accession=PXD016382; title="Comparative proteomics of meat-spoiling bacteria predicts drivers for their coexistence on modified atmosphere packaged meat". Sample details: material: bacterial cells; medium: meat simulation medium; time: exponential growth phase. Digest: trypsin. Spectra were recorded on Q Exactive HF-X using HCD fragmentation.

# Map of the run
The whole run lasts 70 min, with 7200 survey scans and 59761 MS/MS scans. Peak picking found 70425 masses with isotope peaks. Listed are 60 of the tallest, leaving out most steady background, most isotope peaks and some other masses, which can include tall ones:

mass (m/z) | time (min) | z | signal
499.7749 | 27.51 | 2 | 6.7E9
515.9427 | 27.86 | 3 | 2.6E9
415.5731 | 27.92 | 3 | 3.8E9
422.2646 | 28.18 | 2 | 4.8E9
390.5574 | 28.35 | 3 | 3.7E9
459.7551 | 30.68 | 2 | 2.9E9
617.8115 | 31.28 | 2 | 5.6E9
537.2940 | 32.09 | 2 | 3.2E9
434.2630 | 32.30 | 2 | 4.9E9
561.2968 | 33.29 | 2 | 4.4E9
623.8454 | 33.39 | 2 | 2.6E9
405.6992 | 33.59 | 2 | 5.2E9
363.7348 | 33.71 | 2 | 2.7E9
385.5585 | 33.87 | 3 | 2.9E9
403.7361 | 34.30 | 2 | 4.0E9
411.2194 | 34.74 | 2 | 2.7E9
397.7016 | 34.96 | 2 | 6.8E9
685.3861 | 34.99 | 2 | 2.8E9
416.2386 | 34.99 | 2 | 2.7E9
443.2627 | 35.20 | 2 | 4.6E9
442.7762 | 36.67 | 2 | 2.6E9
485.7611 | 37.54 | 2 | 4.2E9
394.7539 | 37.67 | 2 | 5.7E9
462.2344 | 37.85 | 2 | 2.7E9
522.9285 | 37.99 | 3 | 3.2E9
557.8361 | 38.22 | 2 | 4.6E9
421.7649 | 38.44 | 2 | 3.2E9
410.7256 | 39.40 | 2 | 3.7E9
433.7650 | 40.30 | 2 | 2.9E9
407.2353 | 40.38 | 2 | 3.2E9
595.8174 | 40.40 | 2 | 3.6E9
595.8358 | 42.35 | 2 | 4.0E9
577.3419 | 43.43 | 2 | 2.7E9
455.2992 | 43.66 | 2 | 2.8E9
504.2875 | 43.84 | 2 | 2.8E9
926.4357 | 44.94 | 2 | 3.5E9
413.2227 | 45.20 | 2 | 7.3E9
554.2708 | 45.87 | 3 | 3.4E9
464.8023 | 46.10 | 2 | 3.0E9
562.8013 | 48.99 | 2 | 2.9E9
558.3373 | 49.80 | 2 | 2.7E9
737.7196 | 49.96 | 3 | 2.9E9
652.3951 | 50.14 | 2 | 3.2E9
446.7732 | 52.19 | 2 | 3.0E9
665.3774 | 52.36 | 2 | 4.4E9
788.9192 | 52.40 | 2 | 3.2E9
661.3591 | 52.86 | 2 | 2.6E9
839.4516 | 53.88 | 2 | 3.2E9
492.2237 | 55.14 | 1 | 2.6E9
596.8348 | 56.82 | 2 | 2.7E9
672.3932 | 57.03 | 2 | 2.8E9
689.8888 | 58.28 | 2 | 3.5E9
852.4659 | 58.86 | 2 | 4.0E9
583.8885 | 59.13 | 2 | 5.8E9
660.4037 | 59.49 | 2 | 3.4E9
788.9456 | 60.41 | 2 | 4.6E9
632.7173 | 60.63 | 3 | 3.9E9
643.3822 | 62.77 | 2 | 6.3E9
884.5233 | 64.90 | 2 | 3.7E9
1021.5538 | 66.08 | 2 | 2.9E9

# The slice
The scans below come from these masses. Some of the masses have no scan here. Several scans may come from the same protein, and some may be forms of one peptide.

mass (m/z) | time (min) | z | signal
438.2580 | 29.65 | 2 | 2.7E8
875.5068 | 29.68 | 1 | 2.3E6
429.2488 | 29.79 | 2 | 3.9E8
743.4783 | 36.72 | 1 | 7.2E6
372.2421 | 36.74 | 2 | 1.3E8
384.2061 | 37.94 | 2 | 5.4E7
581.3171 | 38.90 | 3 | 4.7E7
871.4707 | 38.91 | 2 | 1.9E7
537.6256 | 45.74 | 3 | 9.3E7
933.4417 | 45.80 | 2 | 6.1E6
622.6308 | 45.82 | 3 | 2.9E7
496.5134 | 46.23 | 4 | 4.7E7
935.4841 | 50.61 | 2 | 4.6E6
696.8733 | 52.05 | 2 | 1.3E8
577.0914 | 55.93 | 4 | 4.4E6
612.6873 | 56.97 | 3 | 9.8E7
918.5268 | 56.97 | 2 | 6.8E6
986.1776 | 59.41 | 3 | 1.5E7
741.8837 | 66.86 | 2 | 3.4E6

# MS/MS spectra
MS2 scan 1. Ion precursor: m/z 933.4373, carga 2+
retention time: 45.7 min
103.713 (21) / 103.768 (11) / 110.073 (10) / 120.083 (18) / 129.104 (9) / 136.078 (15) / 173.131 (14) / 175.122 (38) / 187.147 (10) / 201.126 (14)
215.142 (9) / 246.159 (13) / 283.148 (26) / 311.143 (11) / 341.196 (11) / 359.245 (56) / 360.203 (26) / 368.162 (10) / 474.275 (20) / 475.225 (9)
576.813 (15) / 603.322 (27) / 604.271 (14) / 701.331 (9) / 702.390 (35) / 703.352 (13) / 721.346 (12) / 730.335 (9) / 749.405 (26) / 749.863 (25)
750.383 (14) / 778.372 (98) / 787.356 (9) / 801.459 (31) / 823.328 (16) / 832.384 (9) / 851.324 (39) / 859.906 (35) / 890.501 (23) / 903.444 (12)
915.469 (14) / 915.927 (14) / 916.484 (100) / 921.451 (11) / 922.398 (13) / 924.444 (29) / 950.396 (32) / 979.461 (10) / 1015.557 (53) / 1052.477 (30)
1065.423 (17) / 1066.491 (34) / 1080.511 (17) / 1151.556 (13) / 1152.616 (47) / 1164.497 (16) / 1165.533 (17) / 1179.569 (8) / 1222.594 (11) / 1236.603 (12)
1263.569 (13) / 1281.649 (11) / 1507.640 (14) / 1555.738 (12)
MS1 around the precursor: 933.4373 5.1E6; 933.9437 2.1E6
Call: FYGGC[+57.0215]EHVDVVEDIAR
Match confidence: 90%
Protein: Serine hydroxymethyltransferase (glyA, A0A1D2KDI9)
Assignments: imm(H) 110.073 | imm(F) 120.083 | imm(Y) 136.078 | y1 175.122 | y2 246.159 | a2 283.148 | b2 311.143 | y3 359.245 | b3 368.162 | y4 474.275 | y10 2+ 576.813 | y5 603.322 | y6 702.390 | y12 2+ 721.346 | y13 2+ 749.863 | y14 2+ 778.372 | y7 801.459 | a7 823.328 | b7 851.324 | y15 2+ 859.906 | y8 916.484 | a8 922.398 | precursor-H2O 2+ 924.444 | b8 950.396 | y9 1015.557 | b9 1065.423 | y10 1152.616 | b10 1164.497 | b11 1263.569 | y11 1281.649 | b13 1507.640 | y14 1555.738

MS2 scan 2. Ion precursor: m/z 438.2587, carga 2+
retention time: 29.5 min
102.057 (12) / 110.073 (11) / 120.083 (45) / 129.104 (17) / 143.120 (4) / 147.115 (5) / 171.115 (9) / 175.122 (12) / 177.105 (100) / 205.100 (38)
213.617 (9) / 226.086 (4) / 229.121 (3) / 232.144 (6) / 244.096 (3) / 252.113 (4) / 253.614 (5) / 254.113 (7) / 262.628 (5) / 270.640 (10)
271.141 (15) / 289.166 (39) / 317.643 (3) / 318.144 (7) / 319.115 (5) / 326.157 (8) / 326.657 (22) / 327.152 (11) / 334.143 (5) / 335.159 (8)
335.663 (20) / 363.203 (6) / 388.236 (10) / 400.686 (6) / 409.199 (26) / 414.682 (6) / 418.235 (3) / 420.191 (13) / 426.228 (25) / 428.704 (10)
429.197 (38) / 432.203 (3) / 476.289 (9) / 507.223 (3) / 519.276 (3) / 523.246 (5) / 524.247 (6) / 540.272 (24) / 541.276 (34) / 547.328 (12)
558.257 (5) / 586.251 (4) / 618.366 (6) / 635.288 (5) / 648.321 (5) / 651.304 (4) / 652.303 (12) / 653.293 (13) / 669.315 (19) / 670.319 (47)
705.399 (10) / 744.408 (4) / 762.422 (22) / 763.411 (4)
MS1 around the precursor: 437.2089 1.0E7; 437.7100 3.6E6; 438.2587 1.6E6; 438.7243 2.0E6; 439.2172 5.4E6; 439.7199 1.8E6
Call: IGSAAITSR
Match confidence: 90%
Protein: Serine hydroxymethyltransferase (glyA, A0A1D2KDI9)
Assignments: a2 143.120 | b2 171.115 | y1 175.122 | y3 363.203 | y4 476.289 | y5 547.328 | y6 618.366 | y7 705.399 | y8-H2O 744.408 | y8 762.422

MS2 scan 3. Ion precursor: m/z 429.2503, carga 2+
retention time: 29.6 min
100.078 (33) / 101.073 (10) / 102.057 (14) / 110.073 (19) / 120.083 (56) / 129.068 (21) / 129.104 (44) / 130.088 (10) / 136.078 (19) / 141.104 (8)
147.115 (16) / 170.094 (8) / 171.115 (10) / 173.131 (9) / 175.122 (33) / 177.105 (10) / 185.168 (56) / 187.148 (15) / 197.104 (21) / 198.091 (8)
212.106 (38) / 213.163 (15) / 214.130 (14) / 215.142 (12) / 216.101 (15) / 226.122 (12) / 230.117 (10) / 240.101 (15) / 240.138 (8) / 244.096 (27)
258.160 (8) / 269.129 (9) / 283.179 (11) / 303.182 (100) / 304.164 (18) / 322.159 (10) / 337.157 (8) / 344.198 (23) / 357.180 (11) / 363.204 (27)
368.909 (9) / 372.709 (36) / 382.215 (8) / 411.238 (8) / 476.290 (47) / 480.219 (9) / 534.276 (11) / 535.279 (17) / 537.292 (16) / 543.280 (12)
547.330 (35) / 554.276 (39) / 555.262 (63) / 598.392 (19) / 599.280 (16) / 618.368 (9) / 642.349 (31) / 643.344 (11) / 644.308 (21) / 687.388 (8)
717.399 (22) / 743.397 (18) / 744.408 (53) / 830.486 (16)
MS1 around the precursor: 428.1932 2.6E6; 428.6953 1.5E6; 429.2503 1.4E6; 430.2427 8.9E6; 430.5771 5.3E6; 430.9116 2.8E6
Against scan 2, this peptide measures about 18.02 Da lighter. Recurring here: that scan's b2, y1, y3, y4, y5 and y6. Shifted by that mass: that scan's y7 to 687.388, y8 to 744.408.
Call: IGS[-18.0106]AAITSR
Match confidence: 90%
Protein: Serine hydroxymethyltransferase (glyA, A0A1D2KDI9)
Assignments: b2 171.115 | y1 175.122 | int GS[-18.0106]A 198.091 | int S[-18.0106]AA 212.106 | b3 240.138 | int GS[-18.0106]AA 269.129 | y7 2+ 344.198 | y3 363.204 | y8 2+ 372.709 | b5 382.215 | y4 476.290 | y5 547.330 | y6 618.368 | y7 687.388 | y8 744.408

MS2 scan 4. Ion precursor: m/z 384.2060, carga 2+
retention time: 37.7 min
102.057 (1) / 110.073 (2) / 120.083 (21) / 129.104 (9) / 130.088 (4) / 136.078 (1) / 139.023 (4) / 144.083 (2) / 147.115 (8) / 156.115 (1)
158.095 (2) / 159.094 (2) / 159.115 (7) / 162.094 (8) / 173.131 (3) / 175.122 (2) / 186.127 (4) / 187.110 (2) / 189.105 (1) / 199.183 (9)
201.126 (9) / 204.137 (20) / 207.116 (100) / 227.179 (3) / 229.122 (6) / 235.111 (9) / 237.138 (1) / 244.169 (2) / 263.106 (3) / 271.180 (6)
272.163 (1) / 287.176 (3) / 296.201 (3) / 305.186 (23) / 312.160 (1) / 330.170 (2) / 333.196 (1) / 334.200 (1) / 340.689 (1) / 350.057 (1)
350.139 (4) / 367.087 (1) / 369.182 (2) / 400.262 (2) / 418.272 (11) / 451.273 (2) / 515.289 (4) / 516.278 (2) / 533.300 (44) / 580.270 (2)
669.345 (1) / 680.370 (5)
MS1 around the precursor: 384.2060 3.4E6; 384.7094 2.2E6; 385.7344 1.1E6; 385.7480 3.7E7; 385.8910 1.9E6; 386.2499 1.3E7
Call: SFDLTGK
Match confidence: 99%
Protein: Serine hydroxymethyltransferase (glyA, A0A1D2KDI9)
Assignments: imm(F) 120.083 | y1-H2O 129.104 | y1-NH3 130.088 | y1 147.115 | y2-H2O 186.127 | y2-NH3 187.110 | y4-NH3 2+ 201.126 | y2 204.137 | a2 207.116 | int DL 229.122 | b2 235.111 | int FD 263.106 | int LTG 272.163 | y3-H2O 287.176 | y3 305.186 | int DLT-H2O 312.160 | int DLT 330.170 | y6 2+ 340.689 | b3 350.139 | y4-H2O 400.262 | y4 418.272 | y5-H2O 515.289 | y5-NH3 516.278 | y5 533.300 | y6 680.370

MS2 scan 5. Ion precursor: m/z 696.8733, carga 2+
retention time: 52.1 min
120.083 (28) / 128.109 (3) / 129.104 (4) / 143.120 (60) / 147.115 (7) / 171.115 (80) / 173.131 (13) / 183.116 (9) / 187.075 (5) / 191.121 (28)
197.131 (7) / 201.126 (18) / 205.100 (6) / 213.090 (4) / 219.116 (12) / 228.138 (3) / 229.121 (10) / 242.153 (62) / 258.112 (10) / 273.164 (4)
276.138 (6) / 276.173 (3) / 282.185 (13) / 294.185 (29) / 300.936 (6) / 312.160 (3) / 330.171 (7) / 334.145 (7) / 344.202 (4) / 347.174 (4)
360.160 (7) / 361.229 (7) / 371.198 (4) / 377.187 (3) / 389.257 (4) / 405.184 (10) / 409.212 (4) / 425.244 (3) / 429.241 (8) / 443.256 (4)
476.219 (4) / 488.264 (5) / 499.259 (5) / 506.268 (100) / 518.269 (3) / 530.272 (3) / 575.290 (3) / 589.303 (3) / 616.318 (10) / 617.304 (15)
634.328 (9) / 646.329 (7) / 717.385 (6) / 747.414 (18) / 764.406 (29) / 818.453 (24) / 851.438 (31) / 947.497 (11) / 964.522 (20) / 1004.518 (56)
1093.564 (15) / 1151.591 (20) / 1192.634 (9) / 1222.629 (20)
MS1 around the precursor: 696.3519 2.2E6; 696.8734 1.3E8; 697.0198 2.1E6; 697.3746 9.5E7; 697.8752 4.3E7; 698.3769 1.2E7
Call: AVAFGEALQPDFK
Match confidence: 99%
Protein: Serine hydroxymethyltransferase (glyA, A0A1D2KDI9)
Assignments: imm(F) 120.083 | y1-H2O 129.104 | a2 143.120 | y1 147.115 | b2 171.115 | int GE 187.075 | int AF-CO 191.121 | int FG 205.100 | int PD 213.090 | int AF 219.116 | b3 242.153 | int GEA 258.112 | int AFG 276.138 | y2-H2O 276.173 | y2 294.185 | int FGE 334.145 | int PDF 360.160 | int GEAL 371.198 | int AFGE 405.184 | y3 409.212 | y4 506.268 | b6 575.290 | y5-H2O 616.318 | y5-NH3 617.304 | y5 634.328 | b7 646.329 | y6 747.414 | y7 818.453 | y8 947.497 | y9 1004.518 | y10 1151.591 | y11 1222.629

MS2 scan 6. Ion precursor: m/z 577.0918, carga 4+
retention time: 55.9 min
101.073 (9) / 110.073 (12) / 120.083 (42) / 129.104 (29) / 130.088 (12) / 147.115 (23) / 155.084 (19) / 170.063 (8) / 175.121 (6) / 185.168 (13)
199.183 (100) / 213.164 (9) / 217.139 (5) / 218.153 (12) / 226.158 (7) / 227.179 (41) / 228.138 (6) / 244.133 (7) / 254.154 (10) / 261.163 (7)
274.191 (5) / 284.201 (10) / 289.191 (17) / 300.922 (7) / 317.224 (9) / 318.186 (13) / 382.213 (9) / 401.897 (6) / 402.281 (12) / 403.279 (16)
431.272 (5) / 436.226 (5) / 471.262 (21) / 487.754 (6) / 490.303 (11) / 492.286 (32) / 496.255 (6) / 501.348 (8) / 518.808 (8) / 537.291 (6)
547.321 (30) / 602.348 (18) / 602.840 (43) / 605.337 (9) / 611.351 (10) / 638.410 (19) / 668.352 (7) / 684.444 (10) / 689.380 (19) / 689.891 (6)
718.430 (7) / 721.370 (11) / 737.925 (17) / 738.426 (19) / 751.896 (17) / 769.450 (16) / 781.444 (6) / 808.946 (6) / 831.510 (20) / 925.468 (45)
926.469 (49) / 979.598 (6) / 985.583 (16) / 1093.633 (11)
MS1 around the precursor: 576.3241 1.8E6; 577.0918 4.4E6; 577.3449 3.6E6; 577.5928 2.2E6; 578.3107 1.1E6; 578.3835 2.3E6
Call: IIDKTLFPGVQGGPLMHVIAAK
Match confidence: 99%
Protein: Serine hydroxymethyltransferase (glyA, A0A1D2KDI9)
Assignments: imm(Q) 101.073 | imm(H) 110.073 | imm(F) 120.083 | y1-H2O 129.104 | y1-NH3 130.088 | y1 147.115 | int PG 155.084 | int VI-CO 185.168 | a2 199.183 | int VI 213.164 | y2 218.153 | b2 227.179 | int VQ 228.138 | int DK 244.133 | int PGV 254.154 | int LF 261.163 | int VIA 284.201 | y3 289.191 | int PGVQ 382.213 | y4 402.281 | y9 2+ 490.303 | y15 3+ 492.286 | y5 501.348 | y10 2+ 518.808 | y11 2+ 547.321 | y12-NH3 2+ 602.840 | y12 2+ 611.351 | y6 638.410 | b6 684.444 | y15 2+ 737.925 | y15 2+ M+1 738.426 | y7 769.450 | b7 831.510 | y9 979.598 | b9 985.583 | y11 1093.633

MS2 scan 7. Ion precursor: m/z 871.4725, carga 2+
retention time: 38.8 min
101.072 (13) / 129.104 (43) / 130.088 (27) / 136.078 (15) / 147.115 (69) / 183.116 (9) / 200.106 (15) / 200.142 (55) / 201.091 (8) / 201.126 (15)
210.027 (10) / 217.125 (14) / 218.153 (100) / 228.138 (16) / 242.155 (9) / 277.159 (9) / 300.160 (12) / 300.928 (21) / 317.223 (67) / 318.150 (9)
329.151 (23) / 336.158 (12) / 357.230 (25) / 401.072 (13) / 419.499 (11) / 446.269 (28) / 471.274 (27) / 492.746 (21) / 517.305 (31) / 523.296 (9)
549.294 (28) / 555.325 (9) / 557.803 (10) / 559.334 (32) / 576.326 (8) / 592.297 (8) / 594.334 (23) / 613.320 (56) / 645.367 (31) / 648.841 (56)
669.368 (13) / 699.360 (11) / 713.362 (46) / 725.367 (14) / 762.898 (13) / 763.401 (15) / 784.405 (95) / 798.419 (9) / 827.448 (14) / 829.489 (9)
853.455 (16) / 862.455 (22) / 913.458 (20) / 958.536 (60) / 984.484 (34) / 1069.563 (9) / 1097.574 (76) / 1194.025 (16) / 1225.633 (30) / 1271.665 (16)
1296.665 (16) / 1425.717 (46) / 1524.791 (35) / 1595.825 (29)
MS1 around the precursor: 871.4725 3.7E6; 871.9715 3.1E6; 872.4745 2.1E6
Call: SLRNPTDEAIQAEVAK
Match confidence: 99%
Protein: Serine hydroxymethyltransferase (glyA, A0A1D2KDI9)
Assignments: imm(Q) 101.072 | y1-H2O 129.104 | y1-NH3 130.088 | y1 147.115 | b2-H2O 183.116 | int QA 200.106 | y2-H2O 200.142 | int EA 201.091 | b2 201.126 | y2 218.153 | int IQ 242.155 | int AEV 300.160 | y3 317.223 | int QAE 329.151 | b3 357.230 | y4 446.269 | b4 471.274 | b9 2+ 492.746 | y5 517.305 | b10 2+ 549.294 | b11 2+ 613.320 | y6 645.367 | b12 2+ 648.841 | b13 2+ 713.362 | b14 2+ 762.898 | b14 2+ M+1 763.401 | b7 784.405 | b15 2+ 798.419 | y8 829.489 | precursor-H2O 2+ 862.455 | b8 913.458 | y9 958.536 | b9 984.484 | b10 1097.574 | b11 1225.633 | y12 1271.665 | b12 1296.665 | b13 1425.717 | b14 1524.791 | b15 1595.825

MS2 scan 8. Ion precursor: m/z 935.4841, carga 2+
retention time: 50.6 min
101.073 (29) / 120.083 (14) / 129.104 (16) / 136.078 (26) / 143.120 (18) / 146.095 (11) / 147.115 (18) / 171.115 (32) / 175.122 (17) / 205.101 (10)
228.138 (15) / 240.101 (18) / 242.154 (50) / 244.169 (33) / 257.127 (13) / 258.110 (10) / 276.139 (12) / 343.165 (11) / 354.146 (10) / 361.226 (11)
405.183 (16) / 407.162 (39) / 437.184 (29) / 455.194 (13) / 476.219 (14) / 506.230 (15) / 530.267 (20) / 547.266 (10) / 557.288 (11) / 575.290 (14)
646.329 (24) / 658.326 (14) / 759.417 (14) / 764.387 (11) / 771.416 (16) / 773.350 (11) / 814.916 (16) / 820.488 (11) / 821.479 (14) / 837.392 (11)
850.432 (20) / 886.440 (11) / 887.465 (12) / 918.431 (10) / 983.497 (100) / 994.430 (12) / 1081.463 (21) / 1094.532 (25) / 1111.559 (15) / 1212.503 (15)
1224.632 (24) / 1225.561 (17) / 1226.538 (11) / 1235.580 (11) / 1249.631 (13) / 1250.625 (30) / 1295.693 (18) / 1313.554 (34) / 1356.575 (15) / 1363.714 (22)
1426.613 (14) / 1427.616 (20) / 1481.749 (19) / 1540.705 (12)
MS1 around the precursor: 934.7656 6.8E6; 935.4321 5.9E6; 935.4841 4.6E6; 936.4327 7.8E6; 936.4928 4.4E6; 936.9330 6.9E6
Compared with scan 5, this peptide measures about 477.22 Da heavier. Recurring here: that scan's b2, b3, b6, b7 and y1. Shifted by that mass: that scan's y2 to 771.416 (y6 here), y3 to 886.440 (y7 here), y4 to 983.497 (y8 here), y5 to 1111.559 (y9 here), y7 to 1295.693 (y11 here).
Call: AVAFGEALQPDFKDYAK
Match confidence: 99%
Protein: Serine hydroxymethyltransferase (glyA, A0A1D2KDI9)
Assignments: imm(Q) 101.073 | imm(F) 120.083 | y1-H2O 129.104 | imm(Y) 136.078 | a2 143.120 | y1 147.115 | b2 171.115 | int GEA-H2O 240.101 | b3 242.154 | int GEA 258.110 | int AFG 276.139 | int AFGE 405.183 | int DFKD 506.230 | b6 575.290 | b7 646.329 | b8 759.417 | y6 771.416 | y14 2+ 814.916 | y15 2+ 850.432 | y7 886.440 | y8 983.497 | y9-NH3 1094.532 | y9 1111.559 | y11 1295.693 | y13 1481.749

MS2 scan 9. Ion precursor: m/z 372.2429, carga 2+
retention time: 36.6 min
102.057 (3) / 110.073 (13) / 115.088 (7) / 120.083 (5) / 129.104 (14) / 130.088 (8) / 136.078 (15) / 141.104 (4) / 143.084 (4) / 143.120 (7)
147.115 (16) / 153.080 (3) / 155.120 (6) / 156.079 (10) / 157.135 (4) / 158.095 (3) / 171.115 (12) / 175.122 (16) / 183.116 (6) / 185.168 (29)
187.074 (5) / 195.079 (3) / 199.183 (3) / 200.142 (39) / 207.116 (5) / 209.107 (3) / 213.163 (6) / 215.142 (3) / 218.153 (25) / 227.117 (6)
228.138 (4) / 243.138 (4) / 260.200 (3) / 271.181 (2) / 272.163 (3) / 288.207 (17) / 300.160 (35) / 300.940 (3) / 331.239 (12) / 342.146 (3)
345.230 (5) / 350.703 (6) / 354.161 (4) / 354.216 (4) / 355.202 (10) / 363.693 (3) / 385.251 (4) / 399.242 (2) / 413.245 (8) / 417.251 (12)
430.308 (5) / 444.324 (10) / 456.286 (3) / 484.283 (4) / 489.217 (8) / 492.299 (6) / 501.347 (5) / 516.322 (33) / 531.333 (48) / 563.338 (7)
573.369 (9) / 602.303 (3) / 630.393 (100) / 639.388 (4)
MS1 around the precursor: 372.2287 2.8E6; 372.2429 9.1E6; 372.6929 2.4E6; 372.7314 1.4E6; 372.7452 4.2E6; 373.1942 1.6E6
Call: IGELIAK
Match confidence: 95%
Protein: Serine hydroxymethyltransferase (glyA, A0A1D2KDI9)
Assignments: imm(E) 102.057 | y1-H2O 129.104 | y1-NH3 130.088 | a2 143.120 | y1 147.115 | b2 171.115 | y2-H2O 200.142 | y2 218.153 | a3 272.163 | b3 300.160 | y3 331.239 | a4 385.251 | b4 413.245 | y4 444.324 | y5 573.369 | y6 630.393

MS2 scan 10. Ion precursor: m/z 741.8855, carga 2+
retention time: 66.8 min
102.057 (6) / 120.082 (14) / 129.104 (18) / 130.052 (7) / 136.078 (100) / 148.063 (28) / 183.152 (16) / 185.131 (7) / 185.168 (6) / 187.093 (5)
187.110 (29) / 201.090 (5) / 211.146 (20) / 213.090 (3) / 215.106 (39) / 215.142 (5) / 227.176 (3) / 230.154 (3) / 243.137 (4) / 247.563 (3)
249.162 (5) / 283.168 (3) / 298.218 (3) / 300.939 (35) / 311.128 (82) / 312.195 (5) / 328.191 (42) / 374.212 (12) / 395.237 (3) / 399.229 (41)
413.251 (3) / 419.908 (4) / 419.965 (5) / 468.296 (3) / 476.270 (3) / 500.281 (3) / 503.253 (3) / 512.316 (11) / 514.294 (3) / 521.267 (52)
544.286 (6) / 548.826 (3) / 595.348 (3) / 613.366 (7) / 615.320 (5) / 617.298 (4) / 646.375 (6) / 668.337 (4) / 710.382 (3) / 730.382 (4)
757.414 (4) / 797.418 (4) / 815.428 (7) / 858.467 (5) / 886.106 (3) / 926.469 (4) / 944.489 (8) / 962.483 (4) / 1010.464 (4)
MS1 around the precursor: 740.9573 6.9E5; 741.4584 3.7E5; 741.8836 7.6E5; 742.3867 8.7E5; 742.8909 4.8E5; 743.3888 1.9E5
Call: DVLALTDSFPLYE
Match confidence: 99%
Protein: Serine hydroxymethyltransferase (glyA, A0A1D2KDI9)
Assignments: imm(E) 102.057 | imm(F) 120.082 | y1-H2O 130.052 | imm(Y) 136.078 | y1 148.063 | int PL-CO 183.152 | int LA 185.131 | a2 187.110 | int PL 211.146 | b2 215.106 | int LT 215.142 | int LAL 298.218 | y2 311.128 | b3 328.191 | int PLY 374.212 | b4 399.229 | y4-H2O 503.253 | b5 512.316 | y4 521.267 | b6-H2O 595.348 | b6 613.366 | y5 668.337 | b7-H2O 710.382 | b8-H2O 797.418 | b8 815.428 | b9-H2O 944.489 | b9 962.483

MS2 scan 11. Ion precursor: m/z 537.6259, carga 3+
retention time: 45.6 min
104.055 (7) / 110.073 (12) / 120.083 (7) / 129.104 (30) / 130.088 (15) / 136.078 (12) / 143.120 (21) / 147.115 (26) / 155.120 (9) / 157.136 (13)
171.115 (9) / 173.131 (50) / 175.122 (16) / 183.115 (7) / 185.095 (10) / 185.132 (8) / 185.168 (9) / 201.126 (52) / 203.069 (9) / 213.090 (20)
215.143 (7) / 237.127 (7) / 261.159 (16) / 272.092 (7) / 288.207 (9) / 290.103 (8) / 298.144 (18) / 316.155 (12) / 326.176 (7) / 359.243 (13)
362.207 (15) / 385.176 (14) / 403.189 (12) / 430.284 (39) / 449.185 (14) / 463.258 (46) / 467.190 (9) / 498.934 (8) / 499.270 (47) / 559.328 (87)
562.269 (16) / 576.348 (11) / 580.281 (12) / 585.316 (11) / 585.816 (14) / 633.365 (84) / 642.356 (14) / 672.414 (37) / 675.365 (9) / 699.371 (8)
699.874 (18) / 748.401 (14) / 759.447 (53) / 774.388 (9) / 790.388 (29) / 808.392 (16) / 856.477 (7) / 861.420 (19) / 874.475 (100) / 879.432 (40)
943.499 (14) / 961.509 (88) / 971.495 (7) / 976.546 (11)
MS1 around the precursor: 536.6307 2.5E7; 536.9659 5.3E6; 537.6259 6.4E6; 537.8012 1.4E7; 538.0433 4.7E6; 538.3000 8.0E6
Call: EAEHILDAVGITTNK
Match confidence: 99%
Protein: Serine hydroxymethyltransferase (glyA, A0A1D2KDI9)
Assignments: imm(H) 110.073 | y1-H2O 129.104 | y1-NH3 130.088 | y1 147.115 | y2 261.159 | y3 362.207 | b4-H2O 449.185 | y4 463.258 | b4 467.190 | b5-H2O 562.269 | y5 576.348 | b5 580.281 | y6 633.365 | b7-H2O 790.388 | b7 808.392 | b8-H2O 861.420 | b8 879.432
Probably mixed in: LSDSLEAALR (2+), giving y1 175.122 | b2 201.126 | y2 288.207 | b3 316.155 | y3 359.243 | b4 403.189 | y4 430.284 | y5 559.328 | y6 672.414 | y7 759.447 | y8 874.475 | y9 961.509

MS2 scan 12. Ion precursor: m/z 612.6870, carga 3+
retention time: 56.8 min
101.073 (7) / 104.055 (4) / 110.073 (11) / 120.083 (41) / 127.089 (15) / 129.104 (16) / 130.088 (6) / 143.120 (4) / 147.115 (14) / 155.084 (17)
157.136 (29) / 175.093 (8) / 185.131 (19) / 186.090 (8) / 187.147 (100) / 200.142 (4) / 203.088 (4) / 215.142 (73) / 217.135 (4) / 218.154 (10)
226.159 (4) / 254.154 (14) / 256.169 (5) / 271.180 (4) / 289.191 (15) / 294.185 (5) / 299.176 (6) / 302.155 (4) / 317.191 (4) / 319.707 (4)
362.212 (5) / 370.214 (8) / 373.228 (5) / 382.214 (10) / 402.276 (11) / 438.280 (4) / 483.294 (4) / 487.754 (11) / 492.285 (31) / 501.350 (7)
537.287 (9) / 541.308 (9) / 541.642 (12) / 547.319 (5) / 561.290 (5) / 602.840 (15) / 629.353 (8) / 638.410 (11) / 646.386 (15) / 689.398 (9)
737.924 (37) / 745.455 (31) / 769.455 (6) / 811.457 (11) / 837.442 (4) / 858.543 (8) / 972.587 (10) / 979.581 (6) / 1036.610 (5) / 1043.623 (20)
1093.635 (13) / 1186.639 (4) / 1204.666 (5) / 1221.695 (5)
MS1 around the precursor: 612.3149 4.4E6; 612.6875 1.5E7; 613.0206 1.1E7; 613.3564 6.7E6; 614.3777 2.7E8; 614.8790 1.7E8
Against scan 6, the neutral mass is about 469.30 Da lighter. Shared peaks include scan 6's y5, y6, y7, y9, y11, y11 2+, y15 2+ and y15 3+. Moved by the same mass: scan 6's b6 to 215.142 (b2 here), b7 to 362.212 (b3 here).
Call: TLFPGVQGGPLMHVIAAK
Match confidence: 99%
Protein: Serine hydroxymethyltransferase (glyA, A0A1D2KDI9)
Assignments: imm(Q) 101.073 | imm(M) 104.055 | imm(H) 110.073 | imm(F) 120.083 | int PG-CO 127.089 | y1-H2O 129.104 | y1-NH3 130.088 | y1 147.115 | int PG 155.084 | int IA-CO 157.136 | int IA 185.131 | int QG 186.090 | a2 187.147 | y2-H2O 200.142 | b2 215.142 | y2 218.154 | int PGV 254.154 | int IAA 256.169 | y3-H2O 271.180 | y3 289.191 | int FPG 302.155 | y6 2+ 319.707 | b3 362.212 | int PGVQ 382.214 | y4 402.276 | y15 3+ 492.285 | y5 501.350 | y16 3+ 541.308 | y16 3+ M+1 541.642 | y11 2+ 547.319 | y12-NH3 2+ 602.840 | y6 638.410 | y14 2+ 689.398 | y15 2+ 737.924 | y7 769.455 | y16 2+ 811.457 | y9 979.581 | y10 1036.610 | y11 1093.635 | y12-NH3 1204.666 | y12 1221.695

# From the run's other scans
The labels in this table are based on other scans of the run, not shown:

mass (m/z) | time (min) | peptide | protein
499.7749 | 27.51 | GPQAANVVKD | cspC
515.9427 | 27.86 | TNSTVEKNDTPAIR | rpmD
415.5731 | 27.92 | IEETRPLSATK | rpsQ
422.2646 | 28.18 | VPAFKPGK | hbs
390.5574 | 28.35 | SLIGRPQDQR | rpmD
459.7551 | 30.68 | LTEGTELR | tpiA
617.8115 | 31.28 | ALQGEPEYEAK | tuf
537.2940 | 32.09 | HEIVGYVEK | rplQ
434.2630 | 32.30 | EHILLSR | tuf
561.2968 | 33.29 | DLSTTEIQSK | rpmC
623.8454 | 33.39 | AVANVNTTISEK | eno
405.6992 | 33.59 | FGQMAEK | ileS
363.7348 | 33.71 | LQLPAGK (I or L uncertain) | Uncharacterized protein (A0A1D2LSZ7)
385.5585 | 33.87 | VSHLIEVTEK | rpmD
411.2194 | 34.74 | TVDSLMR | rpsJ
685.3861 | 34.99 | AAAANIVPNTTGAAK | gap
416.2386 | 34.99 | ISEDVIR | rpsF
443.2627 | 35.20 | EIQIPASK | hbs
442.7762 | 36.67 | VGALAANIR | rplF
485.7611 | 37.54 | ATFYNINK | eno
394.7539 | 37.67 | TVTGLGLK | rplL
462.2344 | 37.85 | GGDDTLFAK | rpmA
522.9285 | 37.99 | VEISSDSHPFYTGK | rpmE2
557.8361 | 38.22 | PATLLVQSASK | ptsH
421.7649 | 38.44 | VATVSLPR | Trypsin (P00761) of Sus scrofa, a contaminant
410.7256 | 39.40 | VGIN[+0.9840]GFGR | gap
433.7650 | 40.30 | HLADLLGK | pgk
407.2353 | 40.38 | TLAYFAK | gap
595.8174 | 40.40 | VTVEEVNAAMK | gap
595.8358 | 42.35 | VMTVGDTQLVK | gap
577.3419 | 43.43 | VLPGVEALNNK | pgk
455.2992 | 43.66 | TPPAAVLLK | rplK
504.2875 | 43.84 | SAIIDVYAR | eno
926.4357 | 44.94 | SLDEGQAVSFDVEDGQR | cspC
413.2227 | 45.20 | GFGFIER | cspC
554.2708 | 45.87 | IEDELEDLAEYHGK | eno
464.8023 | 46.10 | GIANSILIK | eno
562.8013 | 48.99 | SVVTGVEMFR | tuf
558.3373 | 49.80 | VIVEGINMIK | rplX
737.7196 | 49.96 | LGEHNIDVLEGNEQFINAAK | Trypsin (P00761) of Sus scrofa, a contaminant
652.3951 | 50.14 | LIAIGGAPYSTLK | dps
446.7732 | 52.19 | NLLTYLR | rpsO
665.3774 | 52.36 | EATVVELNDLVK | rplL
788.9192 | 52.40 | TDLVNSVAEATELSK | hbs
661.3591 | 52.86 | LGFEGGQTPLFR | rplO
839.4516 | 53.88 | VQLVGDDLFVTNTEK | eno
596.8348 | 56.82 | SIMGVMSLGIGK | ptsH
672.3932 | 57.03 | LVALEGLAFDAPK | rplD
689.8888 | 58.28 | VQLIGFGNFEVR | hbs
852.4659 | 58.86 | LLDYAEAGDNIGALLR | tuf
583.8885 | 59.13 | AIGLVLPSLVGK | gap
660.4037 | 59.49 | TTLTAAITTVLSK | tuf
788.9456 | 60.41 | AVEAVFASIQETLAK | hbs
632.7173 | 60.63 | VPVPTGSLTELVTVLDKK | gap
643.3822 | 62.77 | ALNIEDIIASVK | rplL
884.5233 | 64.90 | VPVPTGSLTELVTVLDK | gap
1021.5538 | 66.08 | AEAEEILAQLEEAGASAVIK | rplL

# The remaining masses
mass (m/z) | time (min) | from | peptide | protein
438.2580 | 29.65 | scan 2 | IGSAAITSR | glyA
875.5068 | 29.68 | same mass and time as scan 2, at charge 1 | IGSAAITSR | glyA
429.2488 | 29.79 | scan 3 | IGS[-18.0106]AAITSR | glyA
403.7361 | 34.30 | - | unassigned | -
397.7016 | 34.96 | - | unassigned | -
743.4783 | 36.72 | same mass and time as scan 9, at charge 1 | IGELIAK | glyA
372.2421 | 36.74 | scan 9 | IGELIAK | glyA
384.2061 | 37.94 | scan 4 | SFDLTGK | glyA
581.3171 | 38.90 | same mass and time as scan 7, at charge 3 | SLRNPTDEAIQAEVAK | glyA
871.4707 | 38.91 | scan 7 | SLRNPTDEAIQAEVAK | glyA
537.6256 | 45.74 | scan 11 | EAEHILDAVGITTNK | glyA
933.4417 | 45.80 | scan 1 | FYGGC[+57.0215]EHVDVVEDIAR | glyA
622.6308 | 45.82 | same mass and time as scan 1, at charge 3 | FYGGC[+57.0215]EHVDVVEDIAR | glyA
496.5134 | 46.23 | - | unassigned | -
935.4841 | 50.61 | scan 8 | AVAFGEALQPDFKDYAK | glyA
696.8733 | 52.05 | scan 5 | AVAFGEALQPDFK | glyA
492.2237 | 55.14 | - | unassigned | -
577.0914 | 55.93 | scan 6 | IIDKTLFPGVQGGPLMHVIAAK | glyA
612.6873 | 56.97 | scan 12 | TLFPGVQGGPLMHVIAAK | glyA
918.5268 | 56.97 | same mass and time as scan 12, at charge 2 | TLFPGVQGGPLMHVIAAK | glyA
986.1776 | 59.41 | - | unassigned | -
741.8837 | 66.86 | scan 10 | DVLALTDSFPLYE | glyA

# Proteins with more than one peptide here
- Scans 1, 2, 3, 4, 5, 6, 7, 8, 9, 10, 11 and 12: 11 peptides of Serine hydroxymethyltransferase (glyA, A0A1D2KDI9). These scans cover residues 60-75, 245-283, 319-340, 358-366 and 376-411 of its 411 residues.